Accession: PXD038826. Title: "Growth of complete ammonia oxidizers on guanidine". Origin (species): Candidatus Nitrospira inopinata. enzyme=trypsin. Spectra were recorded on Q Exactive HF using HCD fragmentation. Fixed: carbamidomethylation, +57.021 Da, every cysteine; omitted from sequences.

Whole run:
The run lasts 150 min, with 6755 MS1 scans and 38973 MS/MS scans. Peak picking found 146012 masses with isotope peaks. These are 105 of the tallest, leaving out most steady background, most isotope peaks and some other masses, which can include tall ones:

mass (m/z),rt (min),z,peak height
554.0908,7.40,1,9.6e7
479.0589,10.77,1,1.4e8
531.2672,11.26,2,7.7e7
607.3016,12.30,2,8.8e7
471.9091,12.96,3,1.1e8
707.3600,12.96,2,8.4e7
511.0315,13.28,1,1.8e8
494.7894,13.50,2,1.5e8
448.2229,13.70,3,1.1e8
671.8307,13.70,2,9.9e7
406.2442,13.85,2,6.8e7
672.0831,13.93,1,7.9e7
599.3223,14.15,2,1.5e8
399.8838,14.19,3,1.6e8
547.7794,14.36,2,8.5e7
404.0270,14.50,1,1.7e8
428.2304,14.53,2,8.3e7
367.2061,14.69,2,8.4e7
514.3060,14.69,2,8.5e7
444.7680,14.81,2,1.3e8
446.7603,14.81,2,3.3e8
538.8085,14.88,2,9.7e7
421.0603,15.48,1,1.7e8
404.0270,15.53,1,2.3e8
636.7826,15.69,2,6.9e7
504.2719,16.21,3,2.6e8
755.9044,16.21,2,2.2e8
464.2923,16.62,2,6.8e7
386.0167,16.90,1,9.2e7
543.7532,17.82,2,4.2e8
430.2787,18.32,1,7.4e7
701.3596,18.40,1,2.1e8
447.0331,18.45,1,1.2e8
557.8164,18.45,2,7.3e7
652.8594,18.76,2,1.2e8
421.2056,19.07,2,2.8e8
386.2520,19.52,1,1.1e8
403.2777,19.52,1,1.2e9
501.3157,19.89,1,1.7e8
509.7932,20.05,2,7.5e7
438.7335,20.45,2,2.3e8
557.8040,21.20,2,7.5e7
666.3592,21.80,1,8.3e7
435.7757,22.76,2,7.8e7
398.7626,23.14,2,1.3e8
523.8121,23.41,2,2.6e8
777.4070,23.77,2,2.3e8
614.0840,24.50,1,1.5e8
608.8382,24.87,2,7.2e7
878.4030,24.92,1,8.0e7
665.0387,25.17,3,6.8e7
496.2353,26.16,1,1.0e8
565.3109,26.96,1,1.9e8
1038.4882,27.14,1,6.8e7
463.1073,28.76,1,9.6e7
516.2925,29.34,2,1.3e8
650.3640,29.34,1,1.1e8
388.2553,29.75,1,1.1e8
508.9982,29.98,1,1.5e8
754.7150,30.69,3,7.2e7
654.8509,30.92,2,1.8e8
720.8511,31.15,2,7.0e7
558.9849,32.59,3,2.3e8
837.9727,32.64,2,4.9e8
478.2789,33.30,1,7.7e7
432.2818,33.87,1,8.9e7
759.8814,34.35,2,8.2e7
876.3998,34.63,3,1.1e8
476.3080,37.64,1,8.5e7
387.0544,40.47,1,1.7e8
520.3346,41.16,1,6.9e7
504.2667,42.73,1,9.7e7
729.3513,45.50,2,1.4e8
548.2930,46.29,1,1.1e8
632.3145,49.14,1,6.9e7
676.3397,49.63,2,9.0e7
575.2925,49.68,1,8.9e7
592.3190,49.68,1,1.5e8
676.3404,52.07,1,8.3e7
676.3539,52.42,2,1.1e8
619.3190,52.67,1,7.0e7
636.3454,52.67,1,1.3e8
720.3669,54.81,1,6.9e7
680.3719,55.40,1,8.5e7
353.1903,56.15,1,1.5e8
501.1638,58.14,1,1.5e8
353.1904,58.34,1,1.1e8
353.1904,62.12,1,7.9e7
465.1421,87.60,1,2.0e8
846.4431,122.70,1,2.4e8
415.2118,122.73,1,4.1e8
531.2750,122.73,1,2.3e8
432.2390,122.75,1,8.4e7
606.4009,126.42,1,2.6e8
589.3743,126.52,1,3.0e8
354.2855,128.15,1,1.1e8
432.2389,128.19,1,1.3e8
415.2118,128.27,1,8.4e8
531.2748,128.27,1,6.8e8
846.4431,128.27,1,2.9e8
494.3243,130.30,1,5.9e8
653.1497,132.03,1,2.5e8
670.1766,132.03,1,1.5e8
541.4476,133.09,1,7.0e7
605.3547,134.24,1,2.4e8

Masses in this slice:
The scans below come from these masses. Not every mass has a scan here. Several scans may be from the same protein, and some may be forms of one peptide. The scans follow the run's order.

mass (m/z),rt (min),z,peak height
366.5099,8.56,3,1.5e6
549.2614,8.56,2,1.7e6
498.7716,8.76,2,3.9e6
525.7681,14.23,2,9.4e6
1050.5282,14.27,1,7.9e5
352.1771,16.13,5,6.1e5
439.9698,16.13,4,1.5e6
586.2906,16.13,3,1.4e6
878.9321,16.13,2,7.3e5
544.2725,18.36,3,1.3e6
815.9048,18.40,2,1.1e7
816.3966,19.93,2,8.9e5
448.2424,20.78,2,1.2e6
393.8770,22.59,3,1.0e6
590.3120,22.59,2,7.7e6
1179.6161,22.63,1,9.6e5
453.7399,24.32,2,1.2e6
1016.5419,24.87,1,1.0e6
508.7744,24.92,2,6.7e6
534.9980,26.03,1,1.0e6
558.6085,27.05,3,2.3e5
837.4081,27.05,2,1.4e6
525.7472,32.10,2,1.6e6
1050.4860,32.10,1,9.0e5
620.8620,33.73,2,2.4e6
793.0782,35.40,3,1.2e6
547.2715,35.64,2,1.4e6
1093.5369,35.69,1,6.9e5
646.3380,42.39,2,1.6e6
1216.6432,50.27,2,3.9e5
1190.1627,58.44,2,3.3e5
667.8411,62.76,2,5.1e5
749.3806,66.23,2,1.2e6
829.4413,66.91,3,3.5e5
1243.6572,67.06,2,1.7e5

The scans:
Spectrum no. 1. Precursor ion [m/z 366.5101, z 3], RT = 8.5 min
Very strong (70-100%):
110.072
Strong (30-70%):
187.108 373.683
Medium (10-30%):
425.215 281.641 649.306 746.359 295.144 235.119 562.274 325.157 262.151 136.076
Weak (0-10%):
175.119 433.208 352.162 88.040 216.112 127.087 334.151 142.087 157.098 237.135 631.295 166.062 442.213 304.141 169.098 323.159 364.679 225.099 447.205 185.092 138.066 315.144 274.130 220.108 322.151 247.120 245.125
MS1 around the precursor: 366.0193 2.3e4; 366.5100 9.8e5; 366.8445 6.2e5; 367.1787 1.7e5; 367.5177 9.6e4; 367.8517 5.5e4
Shortlist:
  DVHPSHYSR - 99%
Identified fragments: {"88.040": "a1", "110.072": "imm(H)", "136.076": "imm(Y)", "157.098": "internal-PS-CO", "175.119": "y1", "185.092": "internal-PS", "187.108": "a2", "225.099": "internal-SH", "235.119": "internal-HP", "237.135": "internal-VH", "245.125": "y2-NH3", "262.151": "y2", "281.641": "y4++", "295.144": "y7+++", "304.141": "internal-HPS-H2O", "322.151": "internal-HPS", "325.157": "y5++", "334.151": "b3-H2O", "352.162": "b3", "364.679": "y6-H2O++", "373.683": "y6++", "425.215": "y3", "433.208": "y7-H2O++", "442.213": "y7++", "562.274": "y4", "631.295": "y5-H2O", "649.306": "y5", "746.359": "y6"}

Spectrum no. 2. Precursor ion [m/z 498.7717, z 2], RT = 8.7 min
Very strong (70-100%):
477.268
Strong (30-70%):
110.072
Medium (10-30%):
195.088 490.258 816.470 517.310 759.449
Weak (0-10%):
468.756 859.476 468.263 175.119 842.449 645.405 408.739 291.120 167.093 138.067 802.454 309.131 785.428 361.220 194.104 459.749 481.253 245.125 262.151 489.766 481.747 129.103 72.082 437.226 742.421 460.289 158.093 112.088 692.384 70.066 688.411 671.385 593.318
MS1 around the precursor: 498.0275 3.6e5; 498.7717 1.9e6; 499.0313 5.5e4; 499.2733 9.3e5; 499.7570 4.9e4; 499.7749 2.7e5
Shortlist:
  HGNK[Carbamyl]GVVSR - 90%
Identified fragments: {"72.082": "imm(V)", "110.072": "imm(H)", "112.088": "imm(R-NH3)", "158.093": "y1-NH3", "167.093": "a2", "175.119": "y1", "195.088": "b2", "245.125": "y2-NH3", "262.151": "y2", "291.120": "b3-H2O", "309.131": "b3", "361.220": "y3", "460.289": "y4", "489.766": "precursor-H2O++", "490.258": "precursor-NH3++", "517.310": "y5", "671.385": "y6-NH3", "688.411": "y6", "785.428": "y7-NH3", "802.454": "y7", "842.449": "y8-NH3", "859.476": "y8"}

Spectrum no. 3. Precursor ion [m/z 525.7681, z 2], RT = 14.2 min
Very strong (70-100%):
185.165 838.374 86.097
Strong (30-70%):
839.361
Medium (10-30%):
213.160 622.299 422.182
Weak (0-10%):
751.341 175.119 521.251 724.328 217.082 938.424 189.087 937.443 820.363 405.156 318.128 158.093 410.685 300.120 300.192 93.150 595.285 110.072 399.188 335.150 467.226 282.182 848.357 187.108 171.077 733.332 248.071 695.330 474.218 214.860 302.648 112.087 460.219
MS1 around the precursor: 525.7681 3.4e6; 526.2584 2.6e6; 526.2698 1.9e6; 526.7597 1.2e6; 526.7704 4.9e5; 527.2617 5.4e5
Shortlist:
  LVSETVSCR - 99%
Identified fragments: {"86.097": "imm(L/I)", "112.087": "imm(R-NH3)", "158.093": "y1-NH3", "175.119": "y1", "185.165": "a2", "187.108": "internal-VS", "189.087": "internal-SE-CO", "213.160": "b2", "217.082": "internal-SE", "248.071": "internal-SC", "282.182": "b3-H2O", "300.120": "internal-SET-H2O", "300.192": "b3", "302.648": "y5-H2O++", "318.128": "internal-SET", "335.150": "y2", "405.156": "y3-NH3", "410.685": "y7-H2O++", "422.182": "y3", "460.219": "y8-H2O++", "521.251": "y4", "622.299": "y5", "733.332": "y6-H2O", "751.341": "y6", "820.363": "y7-H2O", "838.374": "y7", "937.443": "y8"}

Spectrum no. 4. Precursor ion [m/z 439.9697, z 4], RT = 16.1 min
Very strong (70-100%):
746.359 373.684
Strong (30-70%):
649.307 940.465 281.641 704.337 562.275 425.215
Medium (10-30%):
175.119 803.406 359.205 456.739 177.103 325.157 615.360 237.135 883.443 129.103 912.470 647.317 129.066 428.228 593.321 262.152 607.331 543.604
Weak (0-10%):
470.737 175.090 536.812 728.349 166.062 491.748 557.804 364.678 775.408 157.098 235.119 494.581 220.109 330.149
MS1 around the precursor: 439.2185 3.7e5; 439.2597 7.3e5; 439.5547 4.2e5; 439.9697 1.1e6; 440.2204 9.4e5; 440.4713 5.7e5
Relative to scan 1, the neutral mass is about 659.34 Da heavier. Recurring here: scan 1's y2, y3, y4, y4++, y5, y5++, y6 and y6++.
Shortlist:
  AGFEVRDVHPSHYSR - 99%
Identified fragments: {"129.066": "b2", "175.119": "y1", "235.119": "internal-HP", "237.135": "internal-VH", "262.152": "y2", "281.641": "y4++", "325.157": "y5++", "364.678": "y6-H2O++", "373.684": "y6++", "425.215": "y3", "491.748": "y8++", "494.581": "y12+++", "543.604": "y13+++", "562.275": "y4", "649.307": "y5", "728.349": "y6-H2O", "746.359": "y6"}

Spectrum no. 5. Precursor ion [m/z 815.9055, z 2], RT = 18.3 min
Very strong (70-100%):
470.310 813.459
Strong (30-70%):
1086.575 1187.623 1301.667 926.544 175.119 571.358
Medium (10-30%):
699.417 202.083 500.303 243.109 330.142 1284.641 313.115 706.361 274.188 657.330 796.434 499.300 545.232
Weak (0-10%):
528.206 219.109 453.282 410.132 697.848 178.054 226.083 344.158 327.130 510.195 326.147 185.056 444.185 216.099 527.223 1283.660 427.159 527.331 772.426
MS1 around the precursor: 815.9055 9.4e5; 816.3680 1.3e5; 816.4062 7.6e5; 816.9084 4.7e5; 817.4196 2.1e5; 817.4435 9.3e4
Shortlist:
  SNQNTCINQTPVVR - 99%
Identified fragments: {"175.119": "y1", "185.056": "b2-NH3", "202.083": "b2", "216.099": "internal-NT", "243.109": "internal-NQ", "274.188": "y2", "313.115": "b3-NH3", "326.147": "internal-QNT-H2O", "330.142": "b3", "344.158": "internal-QNT", "427.159": "b4-NH3", "444.185": "b4", "453.282": "y4-NH3", "470.310": "y4", "527.223": "b5-H2O", "528.206": "b5-NH3", "545.232": "b5", "571.358": "y5", "699.417": "y6", "706.361": "y12-H2O++", "796.434": "y7-NH3", "813.459": "y7", "926.544": "y8", "1086.575": "y9", "1187.623": "y10", "1283.660": "y11-H2O", "1284.641": "y11-NH3", "1301.667": "y11"}

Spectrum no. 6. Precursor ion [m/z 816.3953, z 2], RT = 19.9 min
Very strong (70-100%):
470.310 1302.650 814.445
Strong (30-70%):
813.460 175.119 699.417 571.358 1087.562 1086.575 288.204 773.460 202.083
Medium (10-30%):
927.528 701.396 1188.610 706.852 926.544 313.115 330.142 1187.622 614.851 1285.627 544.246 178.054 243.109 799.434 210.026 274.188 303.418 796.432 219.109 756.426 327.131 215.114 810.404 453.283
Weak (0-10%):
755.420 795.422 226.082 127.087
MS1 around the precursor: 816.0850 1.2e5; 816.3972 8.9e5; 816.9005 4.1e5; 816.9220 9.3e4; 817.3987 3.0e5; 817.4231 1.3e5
Relative to scan 5, this peptide measures about 0.98 Da heavier. Shared peaks include scan 5's y2, y4, y5, y6, y7, y8, y9 and y10. Moved by the same mass: scan 5's y11 to 1302.650.
Shortlist:
  SNQN[Deamidated]TCINQTPVVR - 65%
  SNQNTCIN[Deamidated]QTPVVR - 30%
Identified fragments under the best match: {"175.119": "y1", "202.083": "b2", "215.114": "internal-NQ-CO", "243.109": "internal-NQ", "274.188": "y2", "313.115": "b3-NH3", "330.142": "b3", "453.283": "y4-NH3", "470.310": "y4", "571.358": "y5", "699.417": "y6", "706.852": "y12-H2O++", "796.432": "y7-NH3", "813.460": "y7", "926.544": "y8", "1086.575": "y9", "1187.622": "y10", "1285.627": "y11-NH3", "1302.650": "y11"}

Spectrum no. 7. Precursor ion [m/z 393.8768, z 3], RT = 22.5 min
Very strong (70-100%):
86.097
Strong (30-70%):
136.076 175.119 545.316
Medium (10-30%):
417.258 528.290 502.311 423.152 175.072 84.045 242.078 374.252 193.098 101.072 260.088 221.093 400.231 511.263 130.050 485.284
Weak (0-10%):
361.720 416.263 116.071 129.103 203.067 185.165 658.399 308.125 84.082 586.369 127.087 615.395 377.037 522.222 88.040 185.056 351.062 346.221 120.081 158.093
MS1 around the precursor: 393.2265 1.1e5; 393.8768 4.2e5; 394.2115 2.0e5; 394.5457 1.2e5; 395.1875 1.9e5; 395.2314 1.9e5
Shortlist:
  DSGYVIQAK[Carbamyl]R - 90%
Identified fragments: {"84.045": "imm(Q-NH3)", "86.097": "imm(L/I)", "88.040": "a1", "101.072": "imm(Q)", "136.076": "imm(Y)", "158.093": "y1-NH3", "175.072": "a2", "175.119": "y1", "185.056": "b2-H2O", "193.098": "internal-GY-CO", "203.067": "b2", "221.093": "internal-GY", "242.078": "b3-H2O", "260.088": "b3", "308.125": "internal-SGY", "346.221": "y2", "400.231": "y3-NH3", "417.258": "y3", "423.152": "b4", "522.222": "b5", "528.290": "y4-NH3", "545.316": "y4", "658.399": "y5"}

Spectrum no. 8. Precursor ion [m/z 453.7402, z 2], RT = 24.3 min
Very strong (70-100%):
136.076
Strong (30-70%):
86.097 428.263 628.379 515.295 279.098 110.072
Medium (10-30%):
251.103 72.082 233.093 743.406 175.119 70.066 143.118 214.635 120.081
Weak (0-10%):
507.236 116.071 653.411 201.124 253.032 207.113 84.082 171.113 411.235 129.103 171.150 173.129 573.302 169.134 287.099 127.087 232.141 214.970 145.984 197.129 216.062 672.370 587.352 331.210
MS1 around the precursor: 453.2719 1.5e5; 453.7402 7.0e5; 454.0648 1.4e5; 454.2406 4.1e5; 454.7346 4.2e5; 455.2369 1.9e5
Shortlist:
  YDLSPVGR - 99%
Identified fragments: {"70.066": "imm(P)", "72.082": "imm(V)", "86.097": "imm(L/I)", "136.076": "imm(Y)", "169.134": "internal-PV-CO", "173.129": "internal-LS-CO", "175.119": "y1", "197.129": "internal-PV", "201.124": "internal-LS", "214.635": "y4++", "232.141": "y2", "251.103": "a2", "279.098": "b2", "331.210": "y3", "411.235": "y4-NH3", "428.263": "y4", "515.295": "y5", "628.379": "y6", "743.406": "y7"}

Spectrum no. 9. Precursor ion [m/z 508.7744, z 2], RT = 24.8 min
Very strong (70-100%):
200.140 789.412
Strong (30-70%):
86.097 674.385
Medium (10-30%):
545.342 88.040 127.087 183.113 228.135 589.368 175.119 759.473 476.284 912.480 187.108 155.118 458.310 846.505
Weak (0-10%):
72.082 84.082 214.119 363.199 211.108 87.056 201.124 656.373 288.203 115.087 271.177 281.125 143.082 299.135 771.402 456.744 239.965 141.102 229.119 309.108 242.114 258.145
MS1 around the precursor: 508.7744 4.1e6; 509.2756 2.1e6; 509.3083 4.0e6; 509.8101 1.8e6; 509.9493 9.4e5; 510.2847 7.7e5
Shortlist:
  NLDESGIIR - 99%
Identified fragments: {"86.097": "imm(L/I)", "87.056": "a1", "88.040": "imm(D)", "175.119": "y1", "200.140": "a2", "201.124": "internal-LD-CO", "211.108": "b2-NH3", "228.135": "b2", "229.119": "internal-LD", "258.145": "internal-SGI", "271.177": "y2-NH3", "288.203": "y2", "458.310": "y4", "545.342": "y5", "656.373": "y6-H2O", "674.385": "y6", "771.402": "y7-H2O", "789.412": "y7"}

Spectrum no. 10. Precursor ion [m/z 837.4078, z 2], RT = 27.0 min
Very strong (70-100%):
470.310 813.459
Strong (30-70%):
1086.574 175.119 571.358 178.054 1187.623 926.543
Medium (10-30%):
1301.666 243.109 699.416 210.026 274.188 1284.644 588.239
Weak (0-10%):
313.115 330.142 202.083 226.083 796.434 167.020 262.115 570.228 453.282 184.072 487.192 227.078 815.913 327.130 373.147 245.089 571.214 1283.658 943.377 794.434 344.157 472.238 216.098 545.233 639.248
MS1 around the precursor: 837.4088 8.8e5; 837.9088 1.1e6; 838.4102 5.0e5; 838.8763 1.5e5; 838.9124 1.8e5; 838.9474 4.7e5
Against scan 5, this peptide measures about 43.00 Da heavier. Recurring here: that scan's y4, y5, y6, y7, y8, y9, y10 and y11. Moved by the same mass: that scan's b2 to 245.089, b3 to 373.147, b4 to 487.192, b5 to 588.239.
Shortlist:
  [Carbamyl]-SNQNTCINQTPVVR - 90%
Identified fragments: {"175.119": "y1", "216.098": "internal-NT", "227.078": "b2-H2O", "243.109": "internal-NQ", "245.089": "b2", "274.188": "y2", "344.157": "internal-QNT", "373.147": "b3", "453.282": "y4-NH3", "470.310": "y4", "487.192": "b4", "570.228": "b5-H2O", "571.214": "b5-NH3", "571.358": "y5", "588.239": "b5", "699.416": "y6", "796.434": "y7-NH3", "813.459": "y7", "926.543": "y8", "1086.574": "y9", "1187.623": "y10", "1283.658": "y11-H2O", "1284.644": "y11-NH3", "1301.666": "y11"}

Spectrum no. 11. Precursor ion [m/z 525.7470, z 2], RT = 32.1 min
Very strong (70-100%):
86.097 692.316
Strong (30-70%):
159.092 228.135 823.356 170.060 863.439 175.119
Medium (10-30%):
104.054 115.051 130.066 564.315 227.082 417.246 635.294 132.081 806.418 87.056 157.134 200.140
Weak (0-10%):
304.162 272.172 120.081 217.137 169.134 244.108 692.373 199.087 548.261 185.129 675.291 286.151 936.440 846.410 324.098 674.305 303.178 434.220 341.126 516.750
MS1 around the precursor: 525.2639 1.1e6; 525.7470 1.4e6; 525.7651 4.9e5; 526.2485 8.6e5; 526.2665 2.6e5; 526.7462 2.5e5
Shortlist:
  [Carbamyl]-ALMGSNMQR - 90%
Identified fragments: {"86.097": "imm(L/I)", "87.056": "a1", "104.054": "imm(M)", "115.051": "b1", "175.119": "y1", "200.140": "a2", "228.135": "b2", "286.151": "y2-NH3", "303.178": "y2", "434.220": "y3", "548.261": "y4", "635.294": "y5", "674.305": "y6-H2O", "675.291": "y6-NH3", "692.316": "y6", "823.356": "y7", "936.440": "y8"}

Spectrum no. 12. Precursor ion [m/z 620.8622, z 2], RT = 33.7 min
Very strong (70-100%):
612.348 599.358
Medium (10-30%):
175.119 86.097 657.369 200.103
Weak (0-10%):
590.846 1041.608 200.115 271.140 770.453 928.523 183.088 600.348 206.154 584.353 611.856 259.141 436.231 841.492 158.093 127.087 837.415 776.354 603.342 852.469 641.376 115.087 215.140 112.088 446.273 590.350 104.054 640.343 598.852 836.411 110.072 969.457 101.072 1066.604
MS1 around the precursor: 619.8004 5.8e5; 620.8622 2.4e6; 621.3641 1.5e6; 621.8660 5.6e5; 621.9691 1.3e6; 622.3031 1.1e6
Shortlist:
  [Carbamyl]-RLSALGPGGLTR - 90%
Identified fragments: {"86.097": "imm(L/I)", "112.088": "imm(R-NH3)", "158.093": "y1-NH3", "175.119": "y1", "200.115": "b1", "215.140": "internal-LT", "259.141": "y2-NH3", "446.273": "y4", "584.353": "b5", "600.348": "y6", "611.856": "precursor-H2O++", "612.348": "precursor-NH3++", "640.343": "y7-NH3", "641.376": "b6", "657.369": "y7", "770.453": "y8", "841.492": "y9", "852.469": "b9", "928.523": "y10", "1041.608": "y11", "1066.604": "b11"}

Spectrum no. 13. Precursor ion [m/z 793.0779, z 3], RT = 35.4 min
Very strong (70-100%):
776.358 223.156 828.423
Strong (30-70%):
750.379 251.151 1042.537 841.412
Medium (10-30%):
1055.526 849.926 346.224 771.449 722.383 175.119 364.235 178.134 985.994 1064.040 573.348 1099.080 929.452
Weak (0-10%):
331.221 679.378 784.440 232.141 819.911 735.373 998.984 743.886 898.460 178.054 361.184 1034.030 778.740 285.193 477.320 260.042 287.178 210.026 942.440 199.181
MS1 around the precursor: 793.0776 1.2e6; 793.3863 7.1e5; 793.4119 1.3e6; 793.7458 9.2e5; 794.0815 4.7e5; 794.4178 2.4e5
Shortlist:
  HIILSDPDEQK[Carbamyl]QLEDIERR - 35%
Identified fragments: {"175.119": "y1", "223.156": "a2", "251.151": "b2", "287.178": "y4++", "331.221": "y2", "346.224": "b3-H2O", "364.235": "b3", "477.320": "b4", "573.348": "y4", "679.378": "b6", "735.373": "y11-NH3++", "743.886": "y11++", "841.412": "y13-NH3++", "849.926": "y13++", "942.440": "y15-NH3++", "998.984": "y16-NH3++", "1055.526": "y17-NH3++", "1064.040": "y17++"}

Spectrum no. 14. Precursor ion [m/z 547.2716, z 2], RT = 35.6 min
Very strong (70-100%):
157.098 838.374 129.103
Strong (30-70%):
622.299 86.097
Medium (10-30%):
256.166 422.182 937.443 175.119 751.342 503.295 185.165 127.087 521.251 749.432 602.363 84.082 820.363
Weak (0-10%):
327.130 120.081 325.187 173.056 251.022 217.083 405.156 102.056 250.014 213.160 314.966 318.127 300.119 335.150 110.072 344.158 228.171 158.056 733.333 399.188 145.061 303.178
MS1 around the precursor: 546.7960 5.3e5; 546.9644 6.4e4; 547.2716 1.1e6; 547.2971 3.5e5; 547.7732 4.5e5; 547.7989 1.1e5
Compared with scan 3, this peptide measures about 43.01 Da heavier. The peaks in common include that scan's y1, y2, y3, y4, y5, y6, y7 and y8. Shifted by that mass: that scan's b2 to 256.166.
Shortlist:
  [Carbamyl]-LVSETVSCR - 90%
Identified fragments: {"86.097": "imm(L/I)", "102.056": "imm(E)", "129.103": "a1", "157.098": "b1", "175.119": "y1", "217.083": "internal-SE", "228.171": "a2", "256.166": "b2", "318.127": "y2-NH3", "325.187": "b3-H2O", "335.150": "y2", "405.156": "y3-NH3", "422.182": "y3", "521.251": "y4", "622.299": "y5", "733.333": "y6-H2O", "751.342": "y6", "820.363": "y7-H2O", "838.374": "y7", "937.443": "y8"}

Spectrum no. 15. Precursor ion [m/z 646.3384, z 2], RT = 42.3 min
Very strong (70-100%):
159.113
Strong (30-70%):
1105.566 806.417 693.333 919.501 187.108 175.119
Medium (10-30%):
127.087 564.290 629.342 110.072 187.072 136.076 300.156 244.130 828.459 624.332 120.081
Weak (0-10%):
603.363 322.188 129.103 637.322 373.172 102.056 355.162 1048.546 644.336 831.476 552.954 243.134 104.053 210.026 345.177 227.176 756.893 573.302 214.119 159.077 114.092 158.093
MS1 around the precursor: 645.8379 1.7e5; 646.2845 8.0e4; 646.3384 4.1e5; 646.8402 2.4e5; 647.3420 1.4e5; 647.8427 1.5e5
Shortlist:
  SVGELLENQFR - 99%
Identified fragments: {"102.056": "imm(E)", "120.081": "imm(F)", "158.093": "y1-NH3", "159.077": "internal-GE-CO", "159.113": "a2", "175.119": "y1", "187.072": "internal-GE", "187.108": "b2", "227.176": "internal-LL", "243.134": "internal-EL", "244.130": "b3", "300.156": "internal-GEL", "322.188": "y2", "345.177": "a4", "355.162": "b4-H2O", "373.172": "b4", "564.290": "y4", "693.333": "y5", "806.417": "y6", "919.501": "y7", "1048.546": "y8", "1105.566": "y9"}

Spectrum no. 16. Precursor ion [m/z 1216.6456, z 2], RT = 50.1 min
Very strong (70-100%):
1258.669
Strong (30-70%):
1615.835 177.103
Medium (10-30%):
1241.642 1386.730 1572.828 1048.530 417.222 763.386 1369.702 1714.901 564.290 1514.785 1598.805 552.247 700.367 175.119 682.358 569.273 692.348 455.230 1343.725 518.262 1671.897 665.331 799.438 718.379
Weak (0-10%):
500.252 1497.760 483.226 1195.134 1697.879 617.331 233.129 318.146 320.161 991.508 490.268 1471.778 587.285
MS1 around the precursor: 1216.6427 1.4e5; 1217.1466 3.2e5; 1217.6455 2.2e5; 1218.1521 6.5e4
Shortlist:
  SIGPYSLVTQQPLGGK[Carbamyl]AQFGGQR - 90%
Identified fragments: {"175.119": "y1", "318.146": "internal-GPY", "417.222": "y4", "490.268": "a5", "500.252": "b5-H2O", "518.262": "b5", "564.290": "y5", "587.285": "b6-H2O", "692.348": "y6", "700.367": "b7-H2O", "718.379": "b7", "763.386": "y7", "799.438": "b8-H2O", "991.508": "y9", "1048.530": "y10", "1241.642": "y12-NH3", "1258.669": "y12", "1369.702": "y13-NH3", "1386.730": "y13", "1497.760": "y14-NH3", "1514.785": "y14", "1598.805": "y15-NH3", "1615.835": "y15", "1697.879": "y16-NH3", "1714.901": "y16"}

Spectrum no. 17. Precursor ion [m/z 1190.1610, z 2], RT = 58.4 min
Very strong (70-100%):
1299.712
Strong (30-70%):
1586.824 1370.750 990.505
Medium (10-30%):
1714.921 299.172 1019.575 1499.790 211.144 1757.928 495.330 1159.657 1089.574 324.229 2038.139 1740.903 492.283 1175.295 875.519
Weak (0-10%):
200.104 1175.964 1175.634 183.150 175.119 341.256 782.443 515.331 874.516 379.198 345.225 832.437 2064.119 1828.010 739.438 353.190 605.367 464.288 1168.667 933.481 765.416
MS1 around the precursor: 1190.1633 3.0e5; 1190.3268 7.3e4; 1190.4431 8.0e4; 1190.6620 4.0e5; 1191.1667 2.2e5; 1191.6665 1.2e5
Shortlist: unassigned

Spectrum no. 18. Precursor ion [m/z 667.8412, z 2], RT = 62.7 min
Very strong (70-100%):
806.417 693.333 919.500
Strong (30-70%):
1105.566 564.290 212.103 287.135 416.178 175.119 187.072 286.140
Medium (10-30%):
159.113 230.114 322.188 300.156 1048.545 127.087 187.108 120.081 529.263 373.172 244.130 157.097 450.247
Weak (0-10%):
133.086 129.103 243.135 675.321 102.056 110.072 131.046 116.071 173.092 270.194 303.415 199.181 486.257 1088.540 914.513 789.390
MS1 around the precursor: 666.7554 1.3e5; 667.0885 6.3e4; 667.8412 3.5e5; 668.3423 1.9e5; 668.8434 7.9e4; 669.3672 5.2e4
Relative to scan 15, the neutral mass is about 43.01 Da heavier. Shared peaks include that scan's y1, y2, y4, y5, y6, y7, y8 and y9. Shifted by that mass: that scan's b2 to 230.114, b3 to 287.135, b4 to 416.178.
Shortlist:
  [Carbamyl]-SVGELLENQFR - 90%
Identified fragments: {"102.056": "imm(E)", "120.081": "imm(F)", "129.103": "internal-VG-CO", "131.046": "b1", "157.097": "internal-VG", "175.119": "y1", "187.072": "internal-GE", "212.103": "b2-H2O", "230.114": "b2", "243.135": "internal-EL", "286.140": "internal-VGE", "287.135": "b3", "300.156": "internal-GEL", "322.188": "y2", "416.178": "b4", "450.247": "y3", "529.263": "b5", "564.290": "y4", "675.321": "y5-H2O", "693.333": "y5", "789.390": "y6-NH3", "806.417": "y6", "919.500": "y7", "1048.545": "y8", "1088.540": "y9-NH3", "1105.566": "y9"}

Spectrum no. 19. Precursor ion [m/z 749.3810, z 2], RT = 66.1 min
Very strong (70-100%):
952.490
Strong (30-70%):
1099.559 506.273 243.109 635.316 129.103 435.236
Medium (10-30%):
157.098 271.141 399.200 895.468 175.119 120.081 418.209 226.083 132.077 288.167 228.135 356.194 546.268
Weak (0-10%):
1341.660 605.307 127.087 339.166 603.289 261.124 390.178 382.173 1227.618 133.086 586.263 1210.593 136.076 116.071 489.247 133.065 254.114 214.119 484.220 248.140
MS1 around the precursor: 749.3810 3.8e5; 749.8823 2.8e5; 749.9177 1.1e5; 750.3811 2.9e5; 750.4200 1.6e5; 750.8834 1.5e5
Shortlist:
  [Carbamyl]-INQFGFIEAPYR - 85%
Identified fragments: {"120.081": "imm(F)", "129.103": "a1", "136.076": "imm(Y)", "157.098": "b1", "175.119": "y1", "243.109": "internal-NQ", "254.114": "b2-NH3", "261.124": "internal-PY", "271.141": "b2", "382.173": "b3-NH3", "390.178": "internal-NQF", "399.200": "b3", "418.209": "y3-NH3", "435.236": "y3", "489.247": "y4-NH3", "506.273": "y4", "546.268": "b4", "586.263": "b5-NH3", "603.289": "b5", "605.307": "y10-H2O++", "635.316": "y5", "895.468": "y7", "952.490": "y8", "1099.559": "y9", "1210.593": "y10-NH3", "1227.618": "y10", "1341.660": "y11"}

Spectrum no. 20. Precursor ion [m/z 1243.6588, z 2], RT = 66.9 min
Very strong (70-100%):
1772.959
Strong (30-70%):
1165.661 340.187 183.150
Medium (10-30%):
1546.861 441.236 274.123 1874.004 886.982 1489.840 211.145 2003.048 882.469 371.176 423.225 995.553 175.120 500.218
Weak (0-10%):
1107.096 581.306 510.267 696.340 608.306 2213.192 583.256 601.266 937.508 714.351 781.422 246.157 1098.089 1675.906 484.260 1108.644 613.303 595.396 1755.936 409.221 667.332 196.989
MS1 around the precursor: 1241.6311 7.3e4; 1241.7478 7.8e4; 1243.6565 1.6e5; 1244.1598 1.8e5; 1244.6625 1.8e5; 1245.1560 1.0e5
Shortlist:
  ICPIETPEGPNIGLITSLATYAR - 99%
Identified fragments: {"175.120": "y1", "183.150": "internal-PI-CO", "211.145": "internal-PI", "246.157": "y2", "274.123": "b2", "340.187": "internal-PIE", "371.176": "b3", "409.221": "y3", "441.236": "internal-PIET", "484.260": "b4", "500.218": "internal-CPIE", "510.267": "y4", "581.306": "y5", "608.306": "internal-PEGPNI", "613.303": "b5", "667.332": "internal-PIETPE", "696.340": "b6-H2O", "714.351": "b6", "781.422": "y7", "882.469": "y8", "886.982": "y17++", "937.508": "y18++", "995.553": "y9", "1098.089": "y21-H2O++", "1107.096": "y21++", "1108.644": "y10", "1165.661": "y11", "1489.840": "y14", "1546.861": "y15", "1675.906": "y16", "1755.936": "y17-NH3", "1772.959": "y17", "1874.004": "y18", "2003.048": "y19", "2213.192": "y21"}

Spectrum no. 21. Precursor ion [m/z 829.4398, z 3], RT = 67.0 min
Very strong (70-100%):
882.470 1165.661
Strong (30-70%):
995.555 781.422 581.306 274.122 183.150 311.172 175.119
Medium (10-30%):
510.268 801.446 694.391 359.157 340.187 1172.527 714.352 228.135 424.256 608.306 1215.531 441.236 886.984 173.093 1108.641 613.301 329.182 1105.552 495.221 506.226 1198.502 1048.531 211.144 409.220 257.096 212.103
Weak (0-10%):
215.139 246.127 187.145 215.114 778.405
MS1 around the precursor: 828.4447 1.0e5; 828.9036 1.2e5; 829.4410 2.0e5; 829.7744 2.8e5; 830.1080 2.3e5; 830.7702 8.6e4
Same neutral mass as scan 20, at another charge and at about the same time. Recurring here: that scan's y4, y5, y7, y8, y9, y10, y11 and y17++.
Shortlist:
  ICPIETPEGPNIGLITSLATYAR - 99%
Identified fragments: {"173.093": "internal-AT", "175.119": "y1", "183.150": "internal-PI-CO", "187.145": "internal-IT-CO", "211.144": "internal-PI", "212.103": "internal-PN", "215.139": "internal-IT", "228.135": "internal-NI", "246.127": "a2", "274.122": "b2", "340.187": "internal-PIE", "409.220": "y3", "441.236": "internal-PIET", "495.221": "internal-PEGPN", "510.268": "y4", "581.306": "y5", "608.306": "internal-PEGPNI", "613.301": "b5", "694.391": "y6", "714.352": "b6", "781.422": "y7", "882.470": "y8", "886.984": "y17++", "995.555": "y9", "1108.641": "y10", "1165.661": "y11"}

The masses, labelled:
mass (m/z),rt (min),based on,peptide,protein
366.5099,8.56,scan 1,DVHPSHYSR,rpoB
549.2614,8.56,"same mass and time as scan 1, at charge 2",DVHPSHYSR,rpoB
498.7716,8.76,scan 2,HGNK[Carbamyl]GVVSR,rpoB
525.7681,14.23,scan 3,LVSETVSCR,rpoB
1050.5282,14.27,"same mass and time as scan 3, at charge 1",LVSETVSCR,rpoB
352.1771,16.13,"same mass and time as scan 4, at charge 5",AGFEVRDVHPSHYSR,rpoB
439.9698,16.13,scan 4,AGFEVRDVHPSHYSR,rpoB
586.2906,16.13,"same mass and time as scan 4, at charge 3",AGFEVRDVHPSHYSR,rpoB
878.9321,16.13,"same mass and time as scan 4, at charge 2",AGFEVRDVHPSHYSR,rpoB
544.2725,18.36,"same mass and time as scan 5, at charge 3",SNQNTCINQTPVVR,rpoB
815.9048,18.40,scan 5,SNQNTCINQTPVVR,rpoB
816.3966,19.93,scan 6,SNQN[Deamidated]TCINQTPVVR (site uncertain),rpoB
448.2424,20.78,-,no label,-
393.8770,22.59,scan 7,DSGYVIQAK[Carbamyl]R,rpoB
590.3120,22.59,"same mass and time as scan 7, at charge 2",DSGYVIQAK[Carbamyl]R,rpoB
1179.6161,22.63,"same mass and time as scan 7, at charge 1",DSGYVIQAK[Carbamyl]R,rpoB
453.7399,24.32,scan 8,YDLSPVGR,rpoB
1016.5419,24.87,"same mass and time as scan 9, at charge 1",NLDESGIIR,rpoB
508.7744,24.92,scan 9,NLDESGIIR,rpoB
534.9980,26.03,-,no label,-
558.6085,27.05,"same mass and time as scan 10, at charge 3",[Carbamyl]-SNQNTCINQTPVVR,rpoB
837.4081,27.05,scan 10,[Carbamyl]-SNQNTCINQTPVVR,rpoB
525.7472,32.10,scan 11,[Carbamyl]-ALMGSNMQR,rpoB
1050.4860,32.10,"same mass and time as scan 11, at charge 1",[Carbamyl]-ALMGSNMQR,rpoB
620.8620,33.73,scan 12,[Carbamyl]-RLSALGPGGLTR,rpoB
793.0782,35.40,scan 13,HIILSDPDEQK[Carbamyl]QLEDIERR (only a guess),"rpoB, if the peptide is right"
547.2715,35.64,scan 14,[Carbamyl]-LVSETVSCR,rpoB
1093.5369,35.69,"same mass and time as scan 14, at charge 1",[Carbamyl]-LVSETVSCR,rpoB
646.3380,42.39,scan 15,SVGELLENQFR,rpoB
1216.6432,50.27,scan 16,SIGPYSLVTQQPLGGK[Carbamyl]AQFGGQR,rpoB
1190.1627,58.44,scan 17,no label,-
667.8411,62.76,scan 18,[Carbamyl]-SVGELLENQFR,rpoB
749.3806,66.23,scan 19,[Carbamyl]-INQFGFIEAPYR,rpoB
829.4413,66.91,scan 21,ICPIETPEGPNIGLITSLATYAR,rpoB
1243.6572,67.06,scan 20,ICPIETPEGPNIGLITSLATYAR,rpoB

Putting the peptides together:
- Scans 1, 2, 3, 4, 5, 6, 7, 8, 9, 10, 11, 12, 14, 15, 16, 18, 19, 20 and 21: 14 peptides of DNA-directed RNA polymerase subunit beta (rpoB, A0A0S4KTQ2, Candidatus Nitrospira). These scans cover residues 402-409, 462-472, 536-547, 550-599, 636-644, 686-694, 718-727, 767-780, 872-880, 1098-1106 and 1221-1243 of its 1318 residues. Scan 13 may belong here too.